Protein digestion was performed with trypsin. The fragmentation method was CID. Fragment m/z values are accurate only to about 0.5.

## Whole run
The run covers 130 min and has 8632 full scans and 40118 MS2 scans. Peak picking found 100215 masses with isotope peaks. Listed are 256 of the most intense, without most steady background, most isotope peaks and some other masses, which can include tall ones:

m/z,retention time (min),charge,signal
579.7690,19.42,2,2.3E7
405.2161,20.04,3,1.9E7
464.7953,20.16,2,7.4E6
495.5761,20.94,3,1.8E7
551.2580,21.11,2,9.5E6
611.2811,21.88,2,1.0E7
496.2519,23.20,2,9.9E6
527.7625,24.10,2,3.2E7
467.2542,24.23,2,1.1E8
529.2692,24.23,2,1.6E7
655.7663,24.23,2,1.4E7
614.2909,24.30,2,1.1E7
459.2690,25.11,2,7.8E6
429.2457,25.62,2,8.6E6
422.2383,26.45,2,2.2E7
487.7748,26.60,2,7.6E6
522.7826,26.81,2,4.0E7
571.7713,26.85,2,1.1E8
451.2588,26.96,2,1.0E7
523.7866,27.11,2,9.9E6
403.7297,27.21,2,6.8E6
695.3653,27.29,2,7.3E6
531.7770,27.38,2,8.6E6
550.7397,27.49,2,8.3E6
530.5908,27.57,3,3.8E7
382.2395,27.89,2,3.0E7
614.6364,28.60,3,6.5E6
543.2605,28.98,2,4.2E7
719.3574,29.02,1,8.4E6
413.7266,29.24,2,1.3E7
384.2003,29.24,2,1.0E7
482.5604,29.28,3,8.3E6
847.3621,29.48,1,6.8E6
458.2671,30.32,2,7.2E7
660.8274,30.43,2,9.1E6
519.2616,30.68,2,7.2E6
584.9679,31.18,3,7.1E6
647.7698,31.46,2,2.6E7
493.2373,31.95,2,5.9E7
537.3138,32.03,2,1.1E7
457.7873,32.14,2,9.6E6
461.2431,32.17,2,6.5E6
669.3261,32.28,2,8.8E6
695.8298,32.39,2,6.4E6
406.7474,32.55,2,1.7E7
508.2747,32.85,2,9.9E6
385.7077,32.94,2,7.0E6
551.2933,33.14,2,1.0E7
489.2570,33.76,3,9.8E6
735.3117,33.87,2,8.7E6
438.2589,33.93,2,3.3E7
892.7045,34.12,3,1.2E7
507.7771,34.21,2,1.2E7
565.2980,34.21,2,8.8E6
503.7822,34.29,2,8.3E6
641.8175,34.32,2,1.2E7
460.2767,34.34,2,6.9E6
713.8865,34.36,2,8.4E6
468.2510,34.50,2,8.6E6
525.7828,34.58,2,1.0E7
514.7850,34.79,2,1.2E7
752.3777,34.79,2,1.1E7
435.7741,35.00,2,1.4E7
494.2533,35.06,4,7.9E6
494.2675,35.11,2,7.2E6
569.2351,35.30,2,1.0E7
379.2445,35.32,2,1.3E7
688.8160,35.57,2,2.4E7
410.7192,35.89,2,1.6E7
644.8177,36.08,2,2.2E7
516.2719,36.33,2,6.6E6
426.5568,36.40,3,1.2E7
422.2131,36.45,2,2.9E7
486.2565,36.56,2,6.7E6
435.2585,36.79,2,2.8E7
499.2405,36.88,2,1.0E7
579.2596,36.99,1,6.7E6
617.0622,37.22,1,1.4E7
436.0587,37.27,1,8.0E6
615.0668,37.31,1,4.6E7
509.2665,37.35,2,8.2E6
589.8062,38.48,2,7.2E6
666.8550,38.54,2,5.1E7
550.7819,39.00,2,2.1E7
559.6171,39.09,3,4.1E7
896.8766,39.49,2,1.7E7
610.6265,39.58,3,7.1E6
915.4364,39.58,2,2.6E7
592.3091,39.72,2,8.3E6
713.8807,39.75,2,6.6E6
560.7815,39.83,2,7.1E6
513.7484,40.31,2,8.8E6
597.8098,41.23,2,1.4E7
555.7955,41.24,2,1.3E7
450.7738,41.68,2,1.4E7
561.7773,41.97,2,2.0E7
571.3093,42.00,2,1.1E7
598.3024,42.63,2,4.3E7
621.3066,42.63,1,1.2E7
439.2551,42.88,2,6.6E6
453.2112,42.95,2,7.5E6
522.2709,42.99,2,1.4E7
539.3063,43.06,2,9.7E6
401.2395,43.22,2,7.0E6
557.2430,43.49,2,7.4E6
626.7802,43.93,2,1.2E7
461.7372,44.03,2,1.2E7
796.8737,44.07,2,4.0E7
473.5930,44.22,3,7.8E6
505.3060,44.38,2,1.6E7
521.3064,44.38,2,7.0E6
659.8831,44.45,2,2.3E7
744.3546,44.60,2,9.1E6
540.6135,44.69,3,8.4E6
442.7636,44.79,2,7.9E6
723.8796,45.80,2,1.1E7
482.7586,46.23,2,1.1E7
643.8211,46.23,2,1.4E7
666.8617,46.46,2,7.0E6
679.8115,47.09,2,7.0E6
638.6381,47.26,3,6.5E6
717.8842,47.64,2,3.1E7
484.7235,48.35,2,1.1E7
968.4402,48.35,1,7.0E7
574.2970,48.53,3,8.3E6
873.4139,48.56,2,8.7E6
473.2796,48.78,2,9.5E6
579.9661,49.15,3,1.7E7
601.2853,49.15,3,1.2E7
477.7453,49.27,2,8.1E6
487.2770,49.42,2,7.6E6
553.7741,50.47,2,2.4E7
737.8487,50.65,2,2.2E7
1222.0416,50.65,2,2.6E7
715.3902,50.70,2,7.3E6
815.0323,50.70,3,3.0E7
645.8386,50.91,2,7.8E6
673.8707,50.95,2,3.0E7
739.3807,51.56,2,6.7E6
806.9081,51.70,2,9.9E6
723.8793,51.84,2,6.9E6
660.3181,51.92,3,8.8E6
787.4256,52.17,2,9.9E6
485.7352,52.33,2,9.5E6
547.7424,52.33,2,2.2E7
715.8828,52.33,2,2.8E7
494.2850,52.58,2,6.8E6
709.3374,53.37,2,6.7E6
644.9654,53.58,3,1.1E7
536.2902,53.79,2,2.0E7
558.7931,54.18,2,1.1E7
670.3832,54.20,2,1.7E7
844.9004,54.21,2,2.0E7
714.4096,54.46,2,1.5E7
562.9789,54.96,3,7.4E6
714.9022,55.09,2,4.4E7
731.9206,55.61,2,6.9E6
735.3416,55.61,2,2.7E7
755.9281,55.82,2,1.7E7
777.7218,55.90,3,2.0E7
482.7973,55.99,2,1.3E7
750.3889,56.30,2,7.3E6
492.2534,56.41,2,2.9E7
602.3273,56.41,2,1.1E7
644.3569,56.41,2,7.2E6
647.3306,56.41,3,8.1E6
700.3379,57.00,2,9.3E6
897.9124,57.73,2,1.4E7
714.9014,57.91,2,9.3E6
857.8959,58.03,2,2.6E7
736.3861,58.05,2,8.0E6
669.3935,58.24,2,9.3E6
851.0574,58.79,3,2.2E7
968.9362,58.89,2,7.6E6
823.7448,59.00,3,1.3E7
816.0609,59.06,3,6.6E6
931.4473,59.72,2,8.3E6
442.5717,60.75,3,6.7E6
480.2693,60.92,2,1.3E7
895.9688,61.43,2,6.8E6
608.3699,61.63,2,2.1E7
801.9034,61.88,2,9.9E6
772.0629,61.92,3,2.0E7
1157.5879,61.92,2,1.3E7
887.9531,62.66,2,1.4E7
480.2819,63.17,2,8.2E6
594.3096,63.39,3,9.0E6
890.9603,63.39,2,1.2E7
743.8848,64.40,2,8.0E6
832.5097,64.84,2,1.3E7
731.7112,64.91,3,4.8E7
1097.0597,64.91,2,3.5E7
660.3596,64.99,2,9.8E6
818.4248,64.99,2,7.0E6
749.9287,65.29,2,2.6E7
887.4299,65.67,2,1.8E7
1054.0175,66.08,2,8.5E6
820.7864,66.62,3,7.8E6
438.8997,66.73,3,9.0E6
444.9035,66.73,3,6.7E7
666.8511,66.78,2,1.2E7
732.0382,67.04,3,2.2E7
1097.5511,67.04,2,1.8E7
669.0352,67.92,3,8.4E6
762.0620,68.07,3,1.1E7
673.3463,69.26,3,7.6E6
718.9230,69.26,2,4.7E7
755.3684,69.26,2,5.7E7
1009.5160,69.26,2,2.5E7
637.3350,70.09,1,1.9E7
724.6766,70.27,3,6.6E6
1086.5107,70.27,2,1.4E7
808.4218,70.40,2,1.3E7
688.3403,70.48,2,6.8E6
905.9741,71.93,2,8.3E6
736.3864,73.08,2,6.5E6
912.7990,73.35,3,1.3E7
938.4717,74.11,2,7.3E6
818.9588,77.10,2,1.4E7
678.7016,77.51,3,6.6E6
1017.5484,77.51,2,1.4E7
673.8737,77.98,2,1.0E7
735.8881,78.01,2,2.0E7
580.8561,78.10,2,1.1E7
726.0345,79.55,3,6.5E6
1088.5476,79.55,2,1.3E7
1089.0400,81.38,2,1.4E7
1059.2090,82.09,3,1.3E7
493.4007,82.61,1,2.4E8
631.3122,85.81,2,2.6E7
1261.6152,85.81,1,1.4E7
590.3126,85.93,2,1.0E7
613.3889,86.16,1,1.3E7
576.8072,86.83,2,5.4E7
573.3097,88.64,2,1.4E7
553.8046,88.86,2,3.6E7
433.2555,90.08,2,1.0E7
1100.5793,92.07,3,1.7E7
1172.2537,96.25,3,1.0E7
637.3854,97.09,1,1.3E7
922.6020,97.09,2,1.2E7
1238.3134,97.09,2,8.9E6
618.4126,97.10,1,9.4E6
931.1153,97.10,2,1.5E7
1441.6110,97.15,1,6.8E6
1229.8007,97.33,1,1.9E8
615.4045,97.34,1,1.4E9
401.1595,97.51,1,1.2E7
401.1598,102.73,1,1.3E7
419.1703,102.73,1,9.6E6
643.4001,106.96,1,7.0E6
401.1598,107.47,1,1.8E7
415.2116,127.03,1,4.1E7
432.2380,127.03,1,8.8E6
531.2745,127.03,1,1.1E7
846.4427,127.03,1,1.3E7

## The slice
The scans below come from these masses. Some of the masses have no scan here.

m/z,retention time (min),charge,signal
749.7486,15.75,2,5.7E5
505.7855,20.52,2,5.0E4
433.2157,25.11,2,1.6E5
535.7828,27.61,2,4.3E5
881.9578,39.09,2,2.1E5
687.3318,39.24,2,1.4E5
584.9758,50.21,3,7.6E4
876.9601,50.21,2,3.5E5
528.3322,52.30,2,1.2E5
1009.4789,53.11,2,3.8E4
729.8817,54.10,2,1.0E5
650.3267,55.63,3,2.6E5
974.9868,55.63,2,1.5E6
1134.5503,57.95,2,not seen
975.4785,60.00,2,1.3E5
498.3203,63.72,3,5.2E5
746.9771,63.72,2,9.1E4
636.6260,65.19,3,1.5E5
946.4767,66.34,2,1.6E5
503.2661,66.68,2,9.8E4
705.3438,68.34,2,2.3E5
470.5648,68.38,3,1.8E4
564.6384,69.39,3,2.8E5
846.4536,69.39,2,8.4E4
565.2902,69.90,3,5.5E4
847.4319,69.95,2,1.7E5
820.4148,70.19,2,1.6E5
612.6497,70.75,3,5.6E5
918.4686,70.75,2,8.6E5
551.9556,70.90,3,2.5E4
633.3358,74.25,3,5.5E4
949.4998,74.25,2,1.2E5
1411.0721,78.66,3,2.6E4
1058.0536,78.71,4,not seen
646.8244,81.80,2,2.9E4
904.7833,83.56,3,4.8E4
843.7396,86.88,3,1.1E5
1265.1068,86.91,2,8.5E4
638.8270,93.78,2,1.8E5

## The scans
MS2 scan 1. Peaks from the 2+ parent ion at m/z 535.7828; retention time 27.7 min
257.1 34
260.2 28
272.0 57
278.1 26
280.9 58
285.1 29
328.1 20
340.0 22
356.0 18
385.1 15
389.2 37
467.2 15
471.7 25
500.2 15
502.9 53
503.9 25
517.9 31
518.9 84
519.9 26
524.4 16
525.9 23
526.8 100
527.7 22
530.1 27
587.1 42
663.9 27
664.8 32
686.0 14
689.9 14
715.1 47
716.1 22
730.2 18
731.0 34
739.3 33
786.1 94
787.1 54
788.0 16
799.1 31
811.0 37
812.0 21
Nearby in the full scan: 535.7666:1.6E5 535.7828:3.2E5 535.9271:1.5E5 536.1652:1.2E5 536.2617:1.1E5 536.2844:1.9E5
Fragment annotation: 272.0 (y2 +PR), 385.1 (y3 +L), 500.2 (y4 +D), 587.1 (y5 +S), 715.1 (y6 +Q), 786.1 (y7 +A), 471.7 (y9^2+ +GV), 285.1 (b4), 356.0 (b5 +A), 686.0 (b8 +QSD), 799.1 (b9 +L), 467.2 (b6-NH3), 526.8 (precursor-H2O^2+), 716.1 (y6 isotope), 787.1 (y7 isotope)
Suggested sequence: GAGVAQSDLPR (99%)

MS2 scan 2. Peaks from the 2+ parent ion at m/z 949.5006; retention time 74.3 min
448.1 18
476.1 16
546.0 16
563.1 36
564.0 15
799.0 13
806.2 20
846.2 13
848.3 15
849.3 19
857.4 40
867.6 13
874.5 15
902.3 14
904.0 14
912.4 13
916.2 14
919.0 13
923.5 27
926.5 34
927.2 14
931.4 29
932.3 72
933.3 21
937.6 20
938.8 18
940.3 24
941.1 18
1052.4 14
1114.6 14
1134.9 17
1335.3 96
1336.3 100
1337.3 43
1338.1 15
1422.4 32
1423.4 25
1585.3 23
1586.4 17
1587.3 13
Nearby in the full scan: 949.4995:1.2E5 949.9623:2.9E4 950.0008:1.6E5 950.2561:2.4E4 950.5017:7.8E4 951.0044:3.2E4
Fragment annotation: 448.1 (y4), 806.2 (y8), 1052.4 (y10 +VF), 1422.4 (y14), 857.4 (y16^2+ +QY), 476.1 (b4), 563.1 (b5 +S), 846.2 (b8 +PDA), 848.3 (y16-H2O^2+), 546.0 (b5-NH3), 927.2 (b9-H2O), 940.3 (precursor-H2O^2+), 564.0 (b5 isotope), 1423.4 (y14 isotope)
Suggested sequence: ALQYSPDAVFSTAVTSLK (90%)

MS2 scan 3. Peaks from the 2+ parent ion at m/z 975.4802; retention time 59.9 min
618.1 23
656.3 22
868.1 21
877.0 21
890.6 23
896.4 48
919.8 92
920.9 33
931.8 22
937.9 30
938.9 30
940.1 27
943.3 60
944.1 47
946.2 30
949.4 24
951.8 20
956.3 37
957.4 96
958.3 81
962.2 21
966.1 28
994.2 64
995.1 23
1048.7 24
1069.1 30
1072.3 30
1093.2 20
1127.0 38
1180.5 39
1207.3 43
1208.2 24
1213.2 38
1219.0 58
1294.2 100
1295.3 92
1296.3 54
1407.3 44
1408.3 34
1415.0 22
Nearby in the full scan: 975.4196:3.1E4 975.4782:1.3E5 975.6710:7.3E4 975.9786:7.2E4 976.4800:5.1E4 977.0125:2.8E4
Fragment annotation: 618.1 (y6), 994.2 (y9 +C[Carbamidomethyl]TD), 1093.2 (y10 +V), 1207.3 (y11 +N), 1294.2 (y12 +S), 1407.3 (y13 +I), 868.1 (y16^2+ +SQL), 656.3 (b6), 956.3 (b9 +SNV), 966.1 (precursor-H2O^2+), 995.1 (y9 isotope), 1208.2 (y11 isotope), 1295.3 (y12 isotope), 1408.3 (y13 isotope)
Suggested sequence: VN[Deamidated]SQLISNVC[Carbamidomethyl]TDALSAEK (75%) / VNSQ[Deamidated]LISNVC[Carbamidomethyl]TDALSAEK (10%) / another sequence or form (15%)
Localization is not certain.

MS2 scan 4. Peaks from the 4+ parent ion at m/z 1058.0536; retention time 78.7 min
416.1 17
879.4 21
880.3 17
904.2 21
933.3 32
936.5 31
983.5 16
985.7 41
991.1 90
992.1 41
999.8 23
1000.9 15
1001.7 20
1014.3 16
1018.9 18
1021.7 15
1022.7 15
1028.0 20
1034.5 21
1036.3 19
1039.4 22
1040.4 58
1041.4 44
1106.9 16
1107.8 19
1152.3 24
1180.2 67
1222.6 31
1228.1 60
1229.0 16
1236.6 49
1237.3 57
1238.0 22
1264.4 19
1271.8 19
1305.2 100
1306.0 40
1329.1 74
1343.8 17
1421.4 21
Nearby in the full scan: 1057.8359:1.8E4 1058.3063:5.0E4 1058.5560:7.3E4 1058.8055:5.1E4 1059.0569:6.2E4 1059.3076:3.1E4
Fragment annotation: 416.1 (y4), 879.4 (y17^2+), 1264.4 (y24^2+), 933.3 (b9), 1180.2 (b21^2+), 1236.6 (b22^2+ +L), 1106.9 (y21^2+ or b20-H2O^2+)
Suggested sequence: LAVSNATYIKPWC[Carbamidomethyl]PTVQSTIQLPTGISQISDQTVDVAAR (60%) / another sequence or form (40%)

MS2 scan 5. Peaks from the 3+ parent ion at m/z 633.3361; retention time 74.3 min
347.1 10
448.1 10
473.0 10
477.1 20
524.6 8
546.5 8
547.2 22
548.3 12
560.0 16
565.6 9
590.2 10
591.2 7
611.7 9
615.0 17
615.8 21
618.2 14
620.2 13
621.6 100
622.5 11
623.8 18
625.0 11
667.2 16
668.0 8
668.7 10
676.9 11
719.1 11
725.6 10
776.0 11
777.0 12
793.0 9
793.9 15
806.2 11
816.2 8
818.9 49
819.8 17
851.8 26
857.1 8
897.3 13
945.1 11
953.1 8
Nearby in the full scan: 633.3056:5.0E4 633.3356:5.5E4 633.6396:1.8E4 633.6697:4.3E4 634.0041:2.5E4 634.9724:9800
The same neutral mass as scan 2, in a different charge state and at about the same time. The peaks in common include that scan's y4, y8 and y16^2+.
Fragment annotation: 347.1 (y3 +SLK), 448.1 (y4 +T), 547.2 (y5 +V), 618.2 (y6 +A), 719.1 (y7 +T), 806.2 (y8 +S), 477.1 (y9^2+ +F), 668.7 (y13^2+), 857.1 (y16^2+ +QYS), 473.0 (b9^2+), 546.5 (b10^2+ +F), 590.2 (b11^2+ +S), 725.6 (b14^2+ +TAV), 667.2 (b13-H2O^2+)
Suggested sequence: ALQYSPDAVFSTAVTSLK (99%)

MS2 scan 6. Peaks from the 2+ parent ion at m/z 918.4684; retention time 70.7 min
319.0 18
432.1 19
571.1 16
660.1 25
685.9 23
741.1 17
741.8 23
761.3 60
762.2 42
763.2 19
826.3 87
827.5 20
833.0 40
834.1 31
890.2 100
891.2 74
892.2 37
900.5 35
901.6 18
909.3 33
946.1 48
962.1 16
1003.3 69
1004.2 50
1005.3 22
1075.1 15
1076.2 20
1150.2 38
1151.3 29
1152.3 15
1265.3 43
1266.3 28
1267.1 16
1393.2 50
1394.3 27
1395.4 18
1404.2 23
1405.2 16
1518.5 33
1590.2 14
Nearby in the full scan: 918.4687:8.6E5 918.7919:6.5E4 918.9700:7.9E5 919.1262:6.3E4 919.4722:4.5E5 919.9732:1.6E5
Fragment annotation: 319.0 (y3 +ATK), 432.1 (y4 +L), 660.1 (y6 +DI), 890.2 (y8 +ET), 1003.3 (y9 +I), 1150.2 (y10 +F), 1265.3 (y11 +D), 826.3 (y15^2+), 571.1 (b6), 685.9 (b7 +D), 833.0 (b8 +F), 946.1 (b9 +I), 1075.1 (b10 +E), 1404.2 (b13 +TDI), 909.3 (precursor-H2O^2+), 1004.2 (y9 isotope), 1151.3 (y10 isotope), 1266.3 (y11 isotope), 1405.2 (b13 isotope)
Suggested sequence: AIEEGADFIETDILATK (85%) / AIEEGADFIETDIIATK (15%)
The sequence fits with Ile and with Leu.

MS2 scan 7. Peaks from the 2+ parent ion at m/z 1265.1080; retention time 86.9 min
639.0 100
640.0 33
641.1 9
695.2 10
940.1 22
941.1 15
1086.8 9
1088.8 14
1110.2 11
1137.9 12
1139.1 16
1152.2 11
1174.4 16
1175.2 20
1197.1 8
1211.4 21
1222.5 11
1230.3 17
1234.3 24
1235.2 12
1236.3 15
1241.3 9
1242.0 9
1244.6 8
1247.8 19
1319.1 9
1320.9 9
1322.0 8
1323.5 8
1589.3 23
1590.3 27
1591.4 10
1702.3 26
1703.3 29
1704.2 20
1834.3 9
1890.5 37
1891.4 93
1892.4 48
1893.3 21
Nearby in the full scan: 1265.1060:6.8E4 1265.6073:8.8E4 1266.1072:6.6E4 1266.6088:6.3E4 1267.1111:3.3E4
Fragment annotation: 639.0 (y6), 940.1 (y9 +LGM), 1110.2 (y11 +GI), 1211.4 (y12 +T), 695.2 (b6), 1890.5 (b17), 1139.1 (b21^2+), 1174.4 (b22^2+ +A), 640.0 (y6 isotope), 941.1 (y9 isotope)
Suggested sequence: IEHTDVPLSYYTGILGMPGMTAY (65%) / IEHTDVPLSYYTGLLGMPGMTAY (25%)
The sequence fits with Ile and with Leu.

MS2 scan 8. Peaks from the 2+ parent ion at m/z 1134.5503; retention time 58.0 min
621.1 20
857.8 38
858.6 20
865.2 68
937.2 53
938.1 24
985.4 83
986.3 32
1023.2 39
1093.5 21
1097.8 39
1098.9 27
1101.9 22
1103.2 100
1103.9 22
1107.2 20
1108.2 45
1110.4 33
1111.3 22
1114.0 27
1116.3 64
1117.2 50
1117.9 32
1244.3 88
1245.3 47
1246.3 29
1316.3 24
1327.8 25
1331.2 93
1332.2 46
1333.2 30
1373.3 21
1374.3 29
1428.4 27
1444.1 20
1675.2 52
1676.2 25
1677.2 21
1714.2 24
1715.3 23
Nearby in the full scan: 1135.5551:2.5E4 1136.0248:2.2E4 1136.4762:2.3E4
Fragment annotation: 621.1 (y7)
Suggested sequence: LTQGYEAMEPDVQAISASAASK isolated at M+1 (40%) / PM[Oxidation]RNDTYLTHSGSLRNSFR (5%) / another sequence or form (55%)
More than one sequence is compatible with the scan.

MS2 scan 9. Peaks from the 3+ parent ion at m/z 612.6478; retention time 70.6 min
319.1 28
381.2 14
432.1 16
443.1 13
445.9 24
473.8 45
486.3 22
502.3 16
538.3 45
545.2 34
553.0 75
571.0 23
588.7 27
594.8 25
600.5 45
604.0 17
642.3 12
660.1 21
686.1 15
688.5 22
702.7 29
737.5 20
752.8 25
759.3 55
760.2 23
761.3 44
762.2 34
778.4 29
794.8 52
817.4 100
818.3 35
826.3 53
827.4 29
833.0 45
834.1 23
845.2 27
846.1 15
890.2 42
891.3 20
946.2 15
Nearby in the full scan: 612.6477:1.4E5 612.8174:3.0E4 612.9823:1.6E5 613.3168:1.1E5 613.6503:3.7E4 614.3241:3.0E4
The same neutral mass as scan 6, at another charge and at about the same time. Recurring here: that scan's b7, b8, b9, y3, y4, y6, y8 and y15^2+.
Fragment annotation: 319.1 (y3 +ATK), 432.1 (y4 +L), 545.2 (y5 +I), 660.1 (y6 +D), 761.3 (y7 +T), 381.2 (y7^2+), 890.2 (y8 +E), 445.9 (y8^2+), 502.3 (y9^2+ +I), 826.3 (y15^2+), 443.1 (b4), 571.0 (b6 +GA), 686.1 (b7 +D), 833.0 (b8 +F), 946.2 (b9 +I), 473.8 (b9^2+), 538.3 (b10^2+ +E), 588.7 (b11^2+ +T), 702.7 (b13^2+ +DI), 759.3 (b14^2+ +L), 794.8 (b15^2+ +A), 845.2 (b16^2+ +T), 834.1 (b8 isotope), 891.3 (y8 isotope)
Suggested sequence: AIEEGADFIETDILATK (85%) / AIEEGADFIETDIIATK (15%)
The sequence fits with Ile and with Leu.

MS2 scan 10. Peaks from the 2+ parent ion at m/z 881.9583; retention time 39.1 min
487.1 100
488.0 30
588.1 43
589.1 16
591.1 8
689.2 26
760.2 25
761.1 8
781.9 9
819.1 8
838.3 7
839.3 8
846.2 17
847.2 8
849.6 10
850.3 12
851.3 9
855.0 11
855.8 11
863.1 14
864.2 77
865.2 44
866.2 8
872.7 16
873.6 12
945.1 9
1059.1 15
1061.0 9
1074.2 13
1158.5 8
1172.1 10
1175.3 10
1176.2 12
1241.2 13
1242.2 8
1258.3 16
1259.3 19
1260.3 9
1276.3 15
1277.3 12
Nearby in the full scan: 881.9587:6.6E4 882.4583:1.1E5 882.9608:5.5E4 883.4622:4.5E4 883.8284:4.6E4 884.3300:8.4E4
Fragment annotation: none
Suggested sequence: no peptide assigned

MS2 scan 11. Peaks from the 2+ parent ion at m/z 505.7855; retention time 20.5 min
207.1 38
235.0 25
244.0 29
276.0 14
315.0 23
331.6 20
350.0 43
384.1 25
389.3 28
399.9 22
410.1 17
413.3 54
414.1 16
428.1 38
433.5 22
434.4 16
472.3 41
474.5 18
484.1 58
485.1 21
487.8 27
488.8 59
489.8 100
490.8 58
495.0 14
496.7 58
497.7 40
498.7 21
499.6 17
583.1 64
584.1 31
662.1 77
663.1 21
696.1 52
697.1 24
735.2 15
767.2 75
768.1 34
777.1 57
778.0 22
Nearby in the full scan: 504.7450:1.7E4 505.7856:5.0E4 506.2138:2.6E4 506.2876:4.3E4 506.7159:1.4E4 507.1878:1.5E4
Fragment annotation: 276.0 (y2 +EK), 413.3 (y3 +H), 484.1 (y4 +A), 583.1 (y5 +V), 696.1 (y6 +L), 767.2 (y7 +A), 384.1 (y7^2+), 433.5 (y8^2+ +V), 244.0 (b3 +SGV), 315.0 (b4 +A), 428.1 (b5 +L), 735.2 (b8 +VAH), 410.1 (b5-H2O), 496.7 (precursor-H2O^2+), 414.1 (y3 isotope), 485.1 (y4 isotope), 584.1 (y5 isotope), 697.1 (y6 isotope), 768.1 (y7 isotope)
Suggested sequence: SGVALVAHEK (99%)

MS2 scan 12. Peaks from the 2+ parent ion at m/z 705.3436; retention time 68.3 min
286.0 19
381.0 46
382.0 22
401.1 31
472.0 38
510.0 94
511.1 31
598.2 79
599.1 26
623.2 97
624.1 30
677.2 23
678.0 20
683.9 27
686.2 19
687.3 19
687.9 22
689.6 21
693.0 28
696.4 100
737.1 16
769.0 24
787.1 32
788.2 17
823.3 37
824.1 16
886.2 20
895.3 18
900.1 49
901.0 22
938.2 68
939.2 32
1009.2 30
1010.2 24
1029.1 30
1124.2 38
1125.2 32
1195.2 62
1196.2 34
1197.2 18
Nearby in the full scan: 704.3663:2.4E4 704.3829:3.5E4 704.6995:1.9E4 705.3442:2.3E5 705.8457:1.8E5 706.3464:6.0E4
Fragment annotation: 381.0 (y3 +SFK), 510.0 (y4 +E), 623.2 (y5 +I), 823.3 (y7 +SL), 938.2 (y8 +D), 1009.2 (y9 +A), 1124.2 (y10 +D), 598.2 (y11^2+ +A), 286.0 (b3 +DVA), 401.1 (b4 +D), 472.0 (b5 +A), 787.1 (b8 +DSL), 900.1 (b9 +I), 1029.1 (b10 +E), 769.0 (b8-H2O), 696.4 (precursor-H2O^2+), 511.1 (y4 isotope), 624.1 (y5 isotope), 788.2 (b8 isotope), 824.1 (y7 isotope), 901.0 (b9 isotope), 939.2 (y8 isotope), 1010.2 (y9 isotope), 1125.2 (y10 isotope)
Suggested sequence: DVADADSLIESFK (99%)

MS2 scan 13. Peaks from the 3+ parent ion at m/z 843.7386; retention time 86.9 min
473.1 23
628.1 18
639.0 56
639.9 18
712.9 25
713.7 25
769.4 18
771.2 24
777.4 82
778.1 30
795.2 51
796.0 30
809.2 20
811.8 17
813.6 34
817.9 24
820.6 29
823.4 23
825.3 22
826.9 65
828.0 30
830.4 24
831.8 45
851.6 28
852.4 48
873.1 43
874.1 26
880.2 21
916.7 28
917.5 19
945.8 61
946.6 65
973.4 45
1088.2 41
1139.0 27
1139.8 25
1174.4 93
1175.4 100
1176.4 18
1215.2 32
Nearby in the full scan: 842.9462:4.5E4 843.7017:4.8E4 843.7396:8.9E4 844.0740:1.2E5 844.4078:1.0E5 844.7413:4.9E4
Fragment annotation: 639.0 (y6), 795.2 (b14^2+), 852.4 (b15^2+ +L), 945.8 (b17^2+ +GM), 1139.0 (b21^2+), 1174.4 (b22^2+ +A), 639.9 (y6 isotope)
Suggested sequence: IEHTDVPLSYYTGILGMPGMTAY (65%) / IEHTDVPLSYYTGLLGMPGMTAY (25%)
The sequence fits with Ile and with Leu.

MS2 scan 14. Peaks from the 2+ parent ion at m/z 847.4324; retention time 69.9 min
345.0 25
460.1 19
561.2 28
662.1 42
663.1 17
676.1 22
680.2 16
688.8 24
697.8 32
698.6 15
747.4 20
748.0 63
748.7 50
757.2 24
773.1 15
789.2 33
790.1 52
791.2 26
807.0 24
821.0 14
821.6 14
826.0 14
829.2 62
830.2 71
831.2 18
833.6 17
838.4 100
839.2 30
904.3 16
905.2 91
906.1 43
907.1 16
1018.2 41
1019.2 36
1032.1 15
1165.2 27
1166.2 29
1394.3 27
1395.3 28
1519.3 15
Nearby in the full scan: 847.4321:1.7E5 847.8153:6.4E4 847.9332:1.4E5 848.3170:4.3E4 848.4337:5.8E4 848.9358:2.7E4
Fragment annotation: 345.0 (y3 +GLR), 460.1 (y4 +D), 561.2 (y5 +T), 662.1 (y6 +T), 790.1 (y7 +Q), 905.2 (y8 +D), 1018.2 (y9 +L), 1165.2 (y10 +F), 697.8 (y12^2+ +TQ), 676.1 (b5), 789.2 (b6 +L), 904.3 (b7 +D), 1032.1 (b8 +Q), 773.1 (y7-NH3), 688.8 (y12-H2O^2+), 838.4 (precursor-H2O^2+), 663.1 (y6 isotope), 791.2 (y7 isotope), 906.1 (y8 isotope)
Suggested sequence: IWTQFLDQTTDGLR (99%)

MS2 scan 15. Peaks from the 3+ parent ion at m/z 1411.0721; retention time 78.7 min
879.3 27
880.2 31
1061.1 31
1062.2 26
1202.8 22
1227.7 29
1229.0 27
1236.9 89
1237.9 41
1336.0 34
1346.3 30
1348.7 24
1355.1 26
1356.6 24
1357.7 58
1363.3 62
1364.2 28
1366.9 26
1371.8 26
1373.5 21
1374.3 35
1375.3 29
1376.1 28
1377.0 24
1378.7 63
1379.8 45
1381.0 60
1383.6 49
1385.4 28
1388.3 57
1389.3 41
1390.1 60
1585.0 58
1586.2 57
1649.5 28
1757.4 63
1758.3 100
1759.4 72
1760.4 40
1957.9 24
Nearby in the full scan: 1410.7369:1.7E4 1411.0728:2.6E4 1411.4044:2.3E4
Fragment annotation: 879.3 (y17^2+), 1363.3 (y26^2+), 1236.9 (b22^2+), 1336.0 (b24^2+ +PT), 1371.8 (y13-H2O), 1366.9 (y38-H2O^3+), 1227.7 (b22-H2O^2+), 1355.1 (b25-H2O^2+ or y26-NH3^2+), 1585.0 (y29^2+ or b29^2+)
Suggested sequence: LAVSNATYIKPWC[Carbamidomethyl]PTVQSTIQLPTGISQISDQTVDVAAR isolated at M+2 (60%) / another sequence or form (40%)

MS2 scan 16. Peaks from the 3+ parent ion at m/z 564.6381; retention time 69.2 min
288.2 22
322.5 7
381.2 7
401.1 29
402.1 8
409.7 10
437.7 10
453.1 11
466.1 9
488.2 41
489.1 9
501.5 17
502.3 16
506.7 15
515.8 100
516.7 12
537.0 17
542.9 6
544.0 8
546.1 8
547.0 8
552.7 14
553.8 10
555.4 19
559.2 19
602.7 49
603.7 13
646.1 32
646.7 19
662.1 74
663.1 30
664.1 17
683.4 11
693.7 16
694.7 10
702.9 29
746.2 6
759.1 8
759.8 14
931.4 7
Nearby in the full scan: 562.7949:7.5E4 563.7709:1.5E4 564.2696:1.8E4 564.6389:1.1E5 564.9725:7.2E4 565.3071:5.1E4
Fragment annotation: 288.2 (y2 +LR), 401.1 (y3 +I), 488.2 (y4 +S), 559.2 (y5 +A), 662.1 (y6 +C), 381.2 (y7^2+ +V), 409.7 (y8^2+ +G), 453.1 (y9^2+ +S), 437.7 (b8^2+), 931.4 (b9 +G), 466.1 (b9^2+), 515.8 (b10^2+ +V), 602.7 (b12^2+ +CA), 646.1 (b13^2+ +S), 702.9 (b14^2+ +I), 759.8 (b15^2+ +L), 506.7 (b10-H2O^2+), 693.7 (b14-H2O^2+), 402.1 (y3 isotope), 489.1 (y4 isotope), 663.1 (y6 isotope)
Suggested sequence: SKIESELSGVCASILR (99%)

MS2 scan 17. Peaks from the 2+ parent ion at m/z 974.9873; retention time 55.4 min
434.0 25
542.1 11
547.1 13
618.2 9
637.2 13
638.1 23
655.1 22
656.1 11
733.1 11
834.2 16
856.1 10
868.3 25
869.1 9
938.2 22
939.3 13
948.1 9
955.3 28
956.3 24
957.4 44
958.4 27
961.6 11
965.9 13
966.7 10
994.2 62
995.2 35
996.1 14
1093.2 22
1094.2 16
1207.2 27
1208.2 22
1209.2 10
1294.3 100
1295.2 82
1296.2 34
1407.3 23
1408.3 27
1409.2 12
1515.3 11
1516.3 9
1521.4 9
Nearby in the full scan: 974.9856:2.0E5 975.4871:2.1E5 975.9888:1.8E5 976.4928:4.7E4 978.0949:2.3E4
Fragment annotation: 434.0 (y4), 547.1 (y5 +L), 618.2 (y6 +A), 733.1 (y7 +D), 834.2 (y8 +T), 994.2 (y9 +C[Carbamidomethyl]), 1093.2 (y10 +V), 1207.2 (y11 +N), 1294.3 (y12 +S), 868.3 (y16^2+), 542.1 (b5), 655.1 (b6 +I), 856.1 (b8 +SN), 955.3 (b9 +V), 637.2 (b6-H2O), 638.1 (b6-NH3), 938.2 (b9-NH3), 965.9 (precursor-H2O^2+), 656.1 (b6 isotope), 939.3 (b9-NH3 isotope), 995.2 (y9 isotope), 1094.2 (y10 isotope), 1208.2 (y11 isotope), 1295.2 (y12 isotope)
Suggested sequence: VNSQLISNVC[Carbamidomethyl]TDALSAEK (99%)

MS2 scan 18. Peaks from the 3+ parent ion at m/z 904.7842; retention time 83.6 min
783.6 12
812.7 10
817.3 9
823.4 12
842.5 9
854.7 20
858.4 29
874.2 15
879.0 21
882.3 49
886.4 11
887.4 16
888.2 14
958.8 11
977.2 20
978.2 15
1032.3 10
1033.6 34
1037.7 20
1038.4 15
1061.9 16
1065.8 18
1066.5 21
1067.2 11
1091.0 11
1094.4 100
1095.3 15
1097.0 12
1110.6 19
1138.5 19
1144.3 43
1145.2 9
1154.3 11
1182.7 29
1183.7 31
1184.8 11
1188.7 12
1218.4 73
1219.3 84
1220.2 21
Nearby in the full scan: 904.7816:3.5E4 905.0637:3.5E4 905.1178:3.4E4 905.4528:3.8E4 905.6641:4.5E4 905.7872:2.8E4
Fragment annotation: 823.4 (y14^2+), 1097.0 (y19^2+), 1218.4 (y22^2+ +AGD), 1182.7 (b11), 1219.3 (b22^2+)
Suggested sequence: YLAGDEFSLADLSHLPNSMYLVTR (90%)

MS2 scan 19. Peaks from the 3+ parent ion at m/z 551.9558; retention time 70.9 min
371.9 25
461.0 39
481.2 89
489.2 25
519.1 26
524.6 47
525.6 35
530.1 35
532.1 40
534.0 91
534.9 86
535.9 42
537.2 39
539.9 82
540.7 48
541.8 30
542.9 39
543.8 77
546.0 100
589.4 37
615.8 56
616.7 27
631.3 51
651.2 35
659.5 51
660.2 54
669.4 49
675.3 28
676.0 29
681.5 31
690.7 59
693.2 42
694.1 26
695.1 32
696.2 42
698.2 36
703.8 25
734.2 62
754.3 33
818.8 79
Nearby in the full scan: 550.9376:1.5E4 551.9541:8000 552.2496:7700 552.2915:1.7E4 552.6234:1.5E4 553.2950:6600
Fragment annotation: 489.2 (y4), 534.0 (y10^2+), 754.3 (b14^2+), 461.0 (b8^2+ or y9^2+), 734.2 (y7 or b6)
Suggested sequence: LFVQVFEGTSGIDNK (15%) / TPMGGFLGSLSSLSATK (10%) / another sequence or form (75%)
More than one sequence is compatible with the scan.

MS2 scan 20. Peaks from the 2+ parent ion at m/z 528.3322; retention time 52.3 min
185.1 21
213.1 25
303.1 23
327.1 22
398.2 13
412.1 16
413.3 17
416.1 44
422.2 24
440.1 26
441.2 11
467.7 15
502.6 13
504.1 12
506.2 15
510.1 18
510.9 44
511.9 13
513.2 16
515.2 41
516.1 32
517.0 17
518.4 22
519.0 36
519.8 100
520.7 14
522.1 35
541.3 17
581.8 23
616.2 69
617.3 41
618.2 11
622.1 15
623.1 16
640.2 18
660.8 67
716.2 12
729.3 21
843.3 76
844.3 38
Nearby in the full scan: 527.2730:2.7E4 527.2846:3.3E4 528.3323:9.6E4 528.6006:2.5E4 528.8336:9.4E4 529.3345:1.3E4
Fragment annotation: 303.1 (y2 +QR), 416.1 (y3 +L), 515.2 (y4 +V), 616.2 (y5 +T), 729.3 (y6 +I), 843.3 (y7 +N), 213.1 (b2 +VL), 327.1 (b3 +N), 440.1 (b4 +I), 541.3 (b5 +T), 640.2 (b6 +V), 398.2 (y3-H2O), 622.1 (b6-H2O), 185.1 (a2), 422.2 (b4-H2O or y7^2+), 519.0 (precursor-H2O^2+), 441.2 (b4 isotope), 844.3 (y7 isotope)
Suggested sequence: VLNITVLQR (50%) / VLNLTVLQR (50%)
The sequence fits with Ile and with Leu.

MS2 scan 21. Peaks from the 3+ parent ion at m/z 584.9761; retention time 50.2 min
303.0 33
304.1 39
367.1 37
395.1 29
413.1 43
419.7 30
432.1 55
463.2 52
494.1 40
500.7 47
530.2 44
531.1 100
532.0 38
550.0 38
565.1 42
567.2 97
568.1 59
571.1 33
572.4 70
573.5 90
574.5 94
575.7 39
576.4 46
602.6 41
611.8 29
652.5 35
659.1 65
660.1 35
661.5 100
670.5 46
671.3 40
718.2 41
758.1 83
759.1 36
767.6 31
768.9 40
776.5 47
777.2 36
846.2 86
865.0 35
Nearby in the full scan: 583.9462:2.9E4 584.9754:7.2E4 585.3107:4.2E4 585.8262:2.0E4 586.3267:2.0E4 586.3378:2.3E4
Fragment annotation: 303.0 (y2 +QR), 432.1 (y3 +E), 531.1 (y4 +V), 419.7 (y7^2+ +GSY), 463.2 (y8^2+ +S), 777.2 (y15^2+), 413.1 (b4), 571.1 (b6 +GT), 530.2 (b12^2+), 611.8 (b13^2+ +Y), 661.5 (b14^2+ +V), 395.1 (b4-H2O), 532.0 (y4 isotope)
Suggested sequence: VTVLGTSGLSGSYVEQR (95%)

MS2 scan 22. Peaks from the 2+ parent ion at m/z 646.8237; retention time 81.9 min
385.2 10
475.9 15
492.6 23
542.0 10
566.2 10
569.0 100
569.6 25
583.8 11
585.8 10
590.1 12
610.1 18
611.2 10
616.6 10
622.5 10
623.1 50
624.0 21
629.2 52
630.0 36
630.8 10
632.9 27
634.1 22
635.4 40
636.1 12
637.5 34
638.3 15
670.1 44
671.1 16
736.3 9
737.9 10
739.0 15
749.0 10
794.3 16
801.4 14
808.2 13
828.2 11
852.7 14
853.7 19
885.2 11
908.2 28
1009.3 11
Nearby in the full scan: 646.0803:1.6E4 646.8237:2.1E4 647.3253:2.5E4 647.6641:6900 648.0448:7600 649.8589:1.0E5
Fragment annotation: 475.9 (y4), 623.1 (y5 +M[Oxidation]), 736.3 (y6 +I), 908.2 (y8 +TA), 385.2 (b4), 670.1 (b7 +TAI), 637.5 (precursor-H2O^2+), 624.0 (y5 isotope), 671.1 (b7 isotope)
Suggested sequence: GDIVTAIM[Oxidation]ELTN (90%)

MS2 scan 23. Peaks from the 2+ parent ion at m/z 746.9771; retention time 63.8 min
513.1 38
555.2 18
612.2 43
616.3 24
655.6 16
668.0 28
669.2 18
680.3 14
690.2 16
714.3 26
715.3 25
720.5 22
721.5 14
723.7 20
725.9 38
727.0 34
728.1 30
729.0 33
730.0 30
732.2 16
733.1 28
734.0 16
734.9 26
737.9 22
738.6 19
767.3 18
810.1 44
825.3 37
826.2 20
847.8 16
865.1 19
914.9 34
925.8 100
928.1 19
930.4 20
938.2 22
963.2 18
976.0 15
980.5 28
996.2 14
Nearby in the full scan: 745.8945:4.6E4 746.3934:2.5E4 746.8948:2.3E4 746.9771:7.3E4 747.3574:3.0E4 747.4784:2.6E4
Fragment annotation: 513.1 (y5), 612.2 (y6 +V), 825.3 (y8 +VN), 938.2 (y9 +I), 555.2 (b5), 668.0 (b6 +I), 767.3 (b7 +V), 980.5 (b9 +NV), 737.9 (precursor-H2O^2+), 826.2 (y8 isotope)
Suggested sequence: VKVDLIVNVPVLGK (90%)

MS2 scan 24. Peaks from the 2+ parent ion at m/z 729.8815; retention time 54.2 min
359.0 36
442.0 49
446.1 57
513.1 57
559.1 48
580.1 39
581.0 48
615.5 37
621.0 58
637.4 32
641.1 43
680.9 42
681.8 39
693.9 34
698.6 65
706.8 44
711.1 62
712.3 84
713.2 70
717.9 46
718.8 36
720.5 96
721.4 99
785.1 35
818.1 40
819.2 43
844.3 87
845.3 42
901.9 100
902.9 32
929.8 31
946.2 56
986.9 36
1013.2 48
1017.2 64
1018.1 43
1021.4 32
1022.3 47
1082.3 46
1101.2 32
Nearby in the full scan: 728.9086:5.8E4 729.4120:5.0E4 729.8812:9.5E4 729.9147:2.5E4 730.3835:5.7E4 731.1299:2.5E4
Fragment annotation: 359.0 (y3 +ALR), 446.1 (y4 +S), 559.1 (y5 +L), 818.1 (y8 +SGD), 946.2 (y9 +Q), 580.1 (y12^2+ +AAA), 442.0 (b5), 513.1 (b6 +A), 641.1 (b7 +Q), 785.1 (b9 +SG), 1013.2 (b11 +DL), 720.5 (precursor-H2O^2+)
Suggested sequence: DLAAAAQSGDLSALR (99%)

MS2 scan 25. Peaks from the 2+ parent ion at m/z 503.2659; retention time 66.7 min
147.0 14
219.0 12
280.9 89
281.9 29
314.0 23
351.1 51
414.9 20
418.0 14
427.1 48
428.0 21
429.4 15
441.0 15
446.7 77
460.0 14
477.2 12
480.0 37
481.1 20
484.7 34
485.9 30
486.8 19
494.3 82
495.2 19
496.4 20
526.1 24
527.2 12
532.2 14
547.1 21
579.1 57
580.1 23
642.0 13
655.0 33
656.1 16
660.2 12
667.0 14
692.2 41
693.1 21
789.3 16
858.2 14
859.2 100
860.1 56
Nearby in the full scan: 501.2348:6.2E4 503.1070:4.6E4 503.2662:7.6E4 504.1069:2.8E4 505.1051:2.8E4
Fragment annotation: 147.0 (y1 +K), 351.1 (y3 +GF), 480.0 (y4 +E), 579.1 (y5 +V), 692.2 (y6 +I), 446.7 (y8^2+ +AE), 314.0 (b3 +[Acetyl]-AAE), 427.1 (b4 +I), 526.1 (b5 +V), 655.0 (b6 +E), 859.2 (b8 +GF), 494.3 (precursor-H2O^2+), 580.1 (y5 isotope), 656.1 (b6 isotope), 693.1 (y6 isotope), 860.1 (b8 isotope)
Suggested sequence: [Acetyl]-AAEIVEGFK (99%)

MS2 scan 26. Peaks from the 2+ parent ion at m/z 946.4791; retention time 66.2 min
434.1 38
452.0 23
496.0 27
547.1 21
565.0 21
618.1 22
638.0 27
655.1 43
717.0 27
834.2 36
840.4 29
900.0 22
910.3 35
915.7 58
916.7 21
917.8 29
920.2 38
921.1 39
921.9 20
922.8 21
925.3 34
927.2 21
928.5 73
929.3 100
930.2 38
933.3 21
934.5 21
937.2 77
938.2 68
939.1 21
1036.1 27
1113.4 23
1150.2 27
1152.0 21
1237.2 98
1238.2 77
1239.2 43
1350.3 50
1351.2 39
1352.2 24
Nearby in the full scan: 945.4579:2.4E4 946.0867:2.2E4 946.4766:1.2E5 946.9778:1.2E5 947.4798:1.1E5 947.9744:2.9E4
Compared with scan 17, this peptide measures about 57.02 Da lighter. Recurring here: that scan's b6, y4, y5, y6 and y8. Moved by the same mass: scan 17's y10 to 1036.1, y11 to 1150.2, y12 to 1237.2.
Fragment annotation: 434.1 (y4), 547.1 (y5 +L), 618.1 (y6 +A), 834.2 (y8 +TD), 1036.1 (y10 +VC), 1150.2 (y11 +N), 1237.2 (y12 +S), 1350.3 (y13 +I), 655.1 (b6), 638.0 (b6-NH3), 927.2 (a9), 1238.2 (y12 isotope), 1351.2 (y13 isotope)
Suggested sequence: VNSQLISNVCTDALSAEK (99%)

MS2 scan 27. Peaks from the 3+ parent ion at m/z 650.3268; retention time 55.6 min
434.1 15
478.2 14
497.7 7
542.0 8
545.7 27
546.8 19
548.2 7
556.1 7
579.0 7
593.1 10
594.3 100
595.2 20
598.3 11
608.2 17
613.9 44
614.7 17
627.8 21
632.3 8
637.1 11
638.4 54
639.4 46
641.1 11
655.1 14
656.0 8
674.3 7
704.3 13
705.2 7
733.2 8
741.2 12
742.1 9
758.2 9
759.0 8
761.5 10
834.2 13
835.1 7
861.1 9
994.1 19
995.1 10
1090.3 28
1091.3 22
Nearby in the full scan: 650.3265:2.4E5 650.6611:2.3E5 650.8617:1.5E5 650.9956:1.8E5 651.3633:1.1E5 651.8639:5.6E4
Same neutral mass as scan 17, at another charge and at about the same time. Shared peaks include scan 17's b5, b6, y4, y7, y8 and y9.
Fragment annotation: 434.1 (y4), 733.2 (y7 +DAL), 834.2 (y8 +T), 994.1 (y9 +C[Carbamidomethyl]), 497.7 (y9^2+), 704.3 (y13^2+), 542.0 (b5), 655.1 (b6 +I), 478.2 (b9^2+ +SNV), 758.2 (b14^2+), 637.1 (b6-H2O), 835.1 (y8 isotope), 995.1 (y9 isotope)
Suggested sequence: VNSQLISNVC[Carbamidomethyl]TDALSAEK (90%)

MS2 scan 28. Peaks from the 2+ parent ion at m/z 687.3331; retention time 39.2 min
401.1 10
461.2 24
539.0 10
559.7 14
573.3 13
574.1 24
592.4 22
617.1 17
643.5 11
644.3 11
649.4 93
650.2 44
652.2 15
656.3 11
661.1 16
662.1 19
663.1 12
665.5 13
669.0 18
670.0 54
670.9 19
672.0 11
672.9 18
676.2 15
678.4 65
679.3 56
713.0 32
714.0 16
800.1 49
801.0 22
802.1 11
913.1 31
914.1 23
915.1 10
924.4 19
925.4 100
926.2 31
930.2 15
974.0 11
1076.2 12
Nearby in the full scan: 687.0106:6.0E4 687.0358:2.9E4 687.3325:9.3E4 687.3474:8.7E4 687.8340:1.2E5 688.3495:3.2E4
Fragment annotation: 656.3 (y6), 713.0 (y7 +G), 800.1 (y8 +S), 913.1 (y9 +I), 1076.2 (y10 +Y), 461.2 (b4), 574.1 (b5 +I), 661.1 (b6 +S), 678.4 (precursor-H2O^2+), 714.0 (y7 isotope), 801.0 (y8 isotope), 914.1 (y9 isotope)
Suggested sequence: SPLYISGDSYSGK (99%)

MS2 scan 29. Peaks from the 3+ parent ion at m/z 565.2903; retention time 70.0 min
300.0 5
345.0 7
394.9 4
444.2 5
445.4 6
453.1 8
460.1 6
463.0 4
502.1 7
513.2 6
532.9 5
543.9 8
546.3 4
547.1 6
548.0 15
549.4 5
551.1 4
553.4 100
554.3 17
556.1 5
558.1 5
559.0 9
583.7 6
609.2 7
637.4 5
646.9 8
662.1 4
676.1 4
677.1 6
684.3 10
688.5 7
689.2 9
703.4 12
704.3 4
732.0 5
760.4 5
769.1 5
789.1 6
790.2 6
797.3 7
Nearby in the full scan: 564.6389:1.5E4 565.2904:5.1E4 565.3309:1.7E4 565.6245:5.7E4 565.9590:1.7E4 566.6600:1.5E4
The same neutral mass as scan 14, at another charge and at about the same time. Shared peaks include scan 14's b5, y3, y4 and y6.
Fragment annotation: 345.0 (y3 +GLR), 460.1 (y4 +D), 662.1 (y6 +TT), 300.0 (b2 +IW), 676.1 (b5 +TQF), 703.4 (b12^2+), 453.1 (y8^2+ or b7^2+), 689.2 (y12-NH3^2+ or y12-H2O^2+)
Suggested sequence: IWTQFLDQTTDGLR (99%)

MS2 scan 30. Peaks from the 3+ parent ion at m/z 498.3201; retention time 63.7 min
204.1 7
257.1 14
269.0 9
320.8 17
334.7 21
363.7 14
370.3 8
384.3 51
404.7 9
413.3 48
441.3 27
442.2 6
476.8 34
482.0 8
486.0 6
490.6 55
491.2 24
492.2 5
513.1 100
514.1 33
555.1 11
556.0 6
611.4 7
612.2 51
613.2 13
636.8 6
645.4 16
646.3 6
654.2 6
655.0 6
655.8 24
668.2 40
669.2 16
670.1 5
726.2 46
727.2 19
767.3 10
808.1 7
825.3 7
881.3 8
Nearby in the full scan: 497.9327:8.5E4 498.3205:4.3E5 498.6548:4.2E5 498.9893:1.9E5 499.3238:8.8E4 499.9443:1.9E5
The same neutral mass as scan 23, at another charge and at about the same time. Shared peaks include that scan's b5, b6, b7, y5, y6 and y8.
Fragment annotation: 204.1 (y2 +GK), 513.1 (y5 +PVL), 257.1 (y5^2+), 612.2 (y6 +V), 726.2 (y7 +N), 363.7 (y7^2+), 825.3 (y8 +V), 413.3 (y8^2+), 555.1 (b5), 668.2 (b6 +I), 334.7 (b6^2+), 767.3 (b7 +V), 384.3 (b7^2+), 881.3 (b8 +N), 441.3 (b8^2+), 490.6 (b9^2+ +V), 645.4 (b12^2+ +PVL), 514.1 (y5 isotope), 613.2 (y6 isotope), 669.2 (b6 isotope), 727.2 (y7 isotope)
Suggested sequence: VKVDLIVNVPVLGK (99%)

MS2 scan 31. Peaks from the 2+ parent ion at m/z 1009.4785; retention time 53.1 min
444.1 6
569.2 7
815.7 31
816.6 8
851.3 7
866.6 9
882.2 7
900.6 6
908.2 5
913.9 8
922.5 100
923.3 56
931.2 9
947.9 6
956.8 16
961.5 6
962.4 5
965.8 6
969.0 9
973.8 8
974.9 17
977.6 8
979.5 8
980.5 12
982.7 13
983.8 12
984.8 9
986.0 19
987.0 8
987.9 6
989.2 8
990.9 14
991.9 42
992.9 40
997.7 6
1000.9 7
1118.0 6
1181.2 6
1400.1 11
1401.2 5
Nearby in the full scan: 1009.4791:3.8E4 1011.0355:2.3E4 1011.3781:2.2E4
Fragment annotation: 444.1 (y4), 931.2 (y9), 922.5 (y17^2+), 965.8 (y18^2+ +S)
Suggested sequence: SSPPYSFASYSGNQTPSLK (90%)

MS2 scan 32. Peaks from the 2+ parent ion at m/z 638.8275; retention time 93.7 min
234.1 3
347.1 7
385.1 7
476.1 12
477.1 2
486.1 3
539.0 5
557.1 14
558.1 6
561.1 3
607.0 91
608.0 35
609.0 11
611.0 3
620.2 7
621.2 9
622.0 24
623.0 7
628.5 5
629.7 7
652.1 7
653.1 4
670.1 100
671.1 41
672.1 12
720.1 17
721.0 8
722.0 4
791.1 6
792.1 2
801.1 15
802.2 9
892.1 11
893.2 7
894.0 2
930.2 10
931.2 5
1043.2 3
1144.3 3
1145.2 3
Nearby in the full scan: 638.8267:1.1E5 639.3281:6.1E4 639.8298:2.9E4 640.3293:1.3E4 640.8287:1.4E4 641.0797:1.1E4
Relative to scan 22, this peptide measures about 15.99 Da lighter. The peaks in common include that scan's b4, b7 and y4. Moved by the same mass: scan 22's y5 to 607.0, y6 to 720.1, y8 to 892.1.
Fragment annotation: 234.1 (y2 +TN), 347.1 (y3 +L), 476.1 (y4 +E), 607.0 (y5 +M), 720.1 (y6 +I), 791.1 (y7 +A), 892.1 (y8 +T), 385.1 (b4), 486.1 (b5 +T), 557.1 (b6 +A), 670.1 (b7 +I), 801.1 (b8 +M), 930.2 (b9 +E), 1043.2 (b10 +L), 1144.3 (b11 +T), 539.0 (b6-H2O), 652.1 (b7-H2O), 629.7 (precursor-H2O^2+), 477.1 (y4 isotope), 558.1 (b6 isotope), 608.0 (y5 isotope), 653.1 (b7-H2O isotope), 671.1 (b7 isotope), 721.0 (y6 isotope), 792.1 (y7 isotope), 802.2 (b8 isotope), 893.2 (y8 isotope), 931.2 (b9 isotope)
Suggested sequence: GDIVTAIMELTN (99%)

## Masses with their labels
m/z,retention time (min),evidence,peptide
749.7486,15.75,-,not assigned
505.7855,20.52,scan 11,SGVALVAHEK
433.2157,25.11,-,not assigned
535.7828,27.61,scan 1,GAGVAQSDLPR
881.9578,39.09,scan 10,not assigned
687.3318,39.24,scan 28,SPLYISGDSYSGK
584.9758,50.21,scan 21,VTVLGTSGLSGSYVEQR
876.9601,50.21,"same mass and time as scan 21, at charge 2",VTVLGTSGLSGSYVEQR
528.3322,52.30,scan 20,VLNITVLQR (I or L uncertain)
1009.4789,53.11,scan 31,SSPPYSFASYSGNQTPSLK
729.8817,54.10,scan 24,DLAAAAQSGDLSALR
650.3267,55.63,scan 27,VNSQLISNVC[Carbamidomethyl]TDALSAEK
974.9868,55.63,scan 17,VNSQLISNVC[Carbamidomethyl]TDALSAEK
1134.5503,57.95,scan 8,LTQGYEAMEPDVQAISASAASK isolated at M+1 (only a guess)
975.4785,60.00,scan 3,VN[Deamidated]SQLISNVC[Carbamidomethyl]TDALSAEK (site uncertain)
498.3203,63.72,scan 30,VKVDLIVNVPVLGK
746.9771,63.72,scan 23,VKVDLIVNVPVLGK
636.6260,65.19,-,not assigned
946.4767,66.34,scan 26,VNSQLISNVCTDALSAEK
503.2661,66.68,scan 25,[Acetyl]-AAEIVEGFK
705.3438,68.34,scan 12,DVADADSLIESFK
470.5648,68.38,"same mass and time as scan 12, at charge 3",DVADADSLIESFK
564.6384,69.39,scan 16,SKIESELSGVCASILR
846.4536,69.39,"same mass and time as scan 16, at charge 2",SKIESELSGVCASILR
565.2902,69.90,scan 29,IWTQFLDQTTDGLR
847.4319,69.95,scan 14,IWTQFLDQTTDGLR
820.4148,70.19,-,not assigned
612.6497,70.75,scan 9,AIEEGADFIETDILATK
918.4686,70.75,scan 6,AIEEGADFIETDILATK
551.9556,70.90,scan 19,LFVQVFEGTSGIDNK (only a guess)
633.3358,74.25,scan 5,ALQYSPDAVFSTAVTSLK
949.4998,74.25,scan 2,ALQYSPDAVFSTAVTSLK
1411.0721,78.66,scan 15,LAVSNATYIKPWC[Carbamidomethyl]PTVQSTIQLPTGISQISDQTVDVAAR isolated at M+2 (uncertain)
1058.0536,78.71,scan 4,LAVSNATYIKPWC[Carbamidomethyl]PTVQSTIQLPTGISQISDQTVDVAAR (uncertain)
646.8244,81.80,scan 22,GDIVTAIM[Oxidation]ELTN
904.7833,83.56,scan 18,YLAGDEFSLADLSHLPNSMYLVTR
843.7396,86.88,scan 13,IEHTDVPLSYYTGILGMPGMTAY (I or L uncertain)
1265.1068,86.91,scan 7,IEHTDVPLSYYTGILGMPGMTAY (I or L uncertain)
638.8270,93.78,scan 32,GDIVTAIMELTN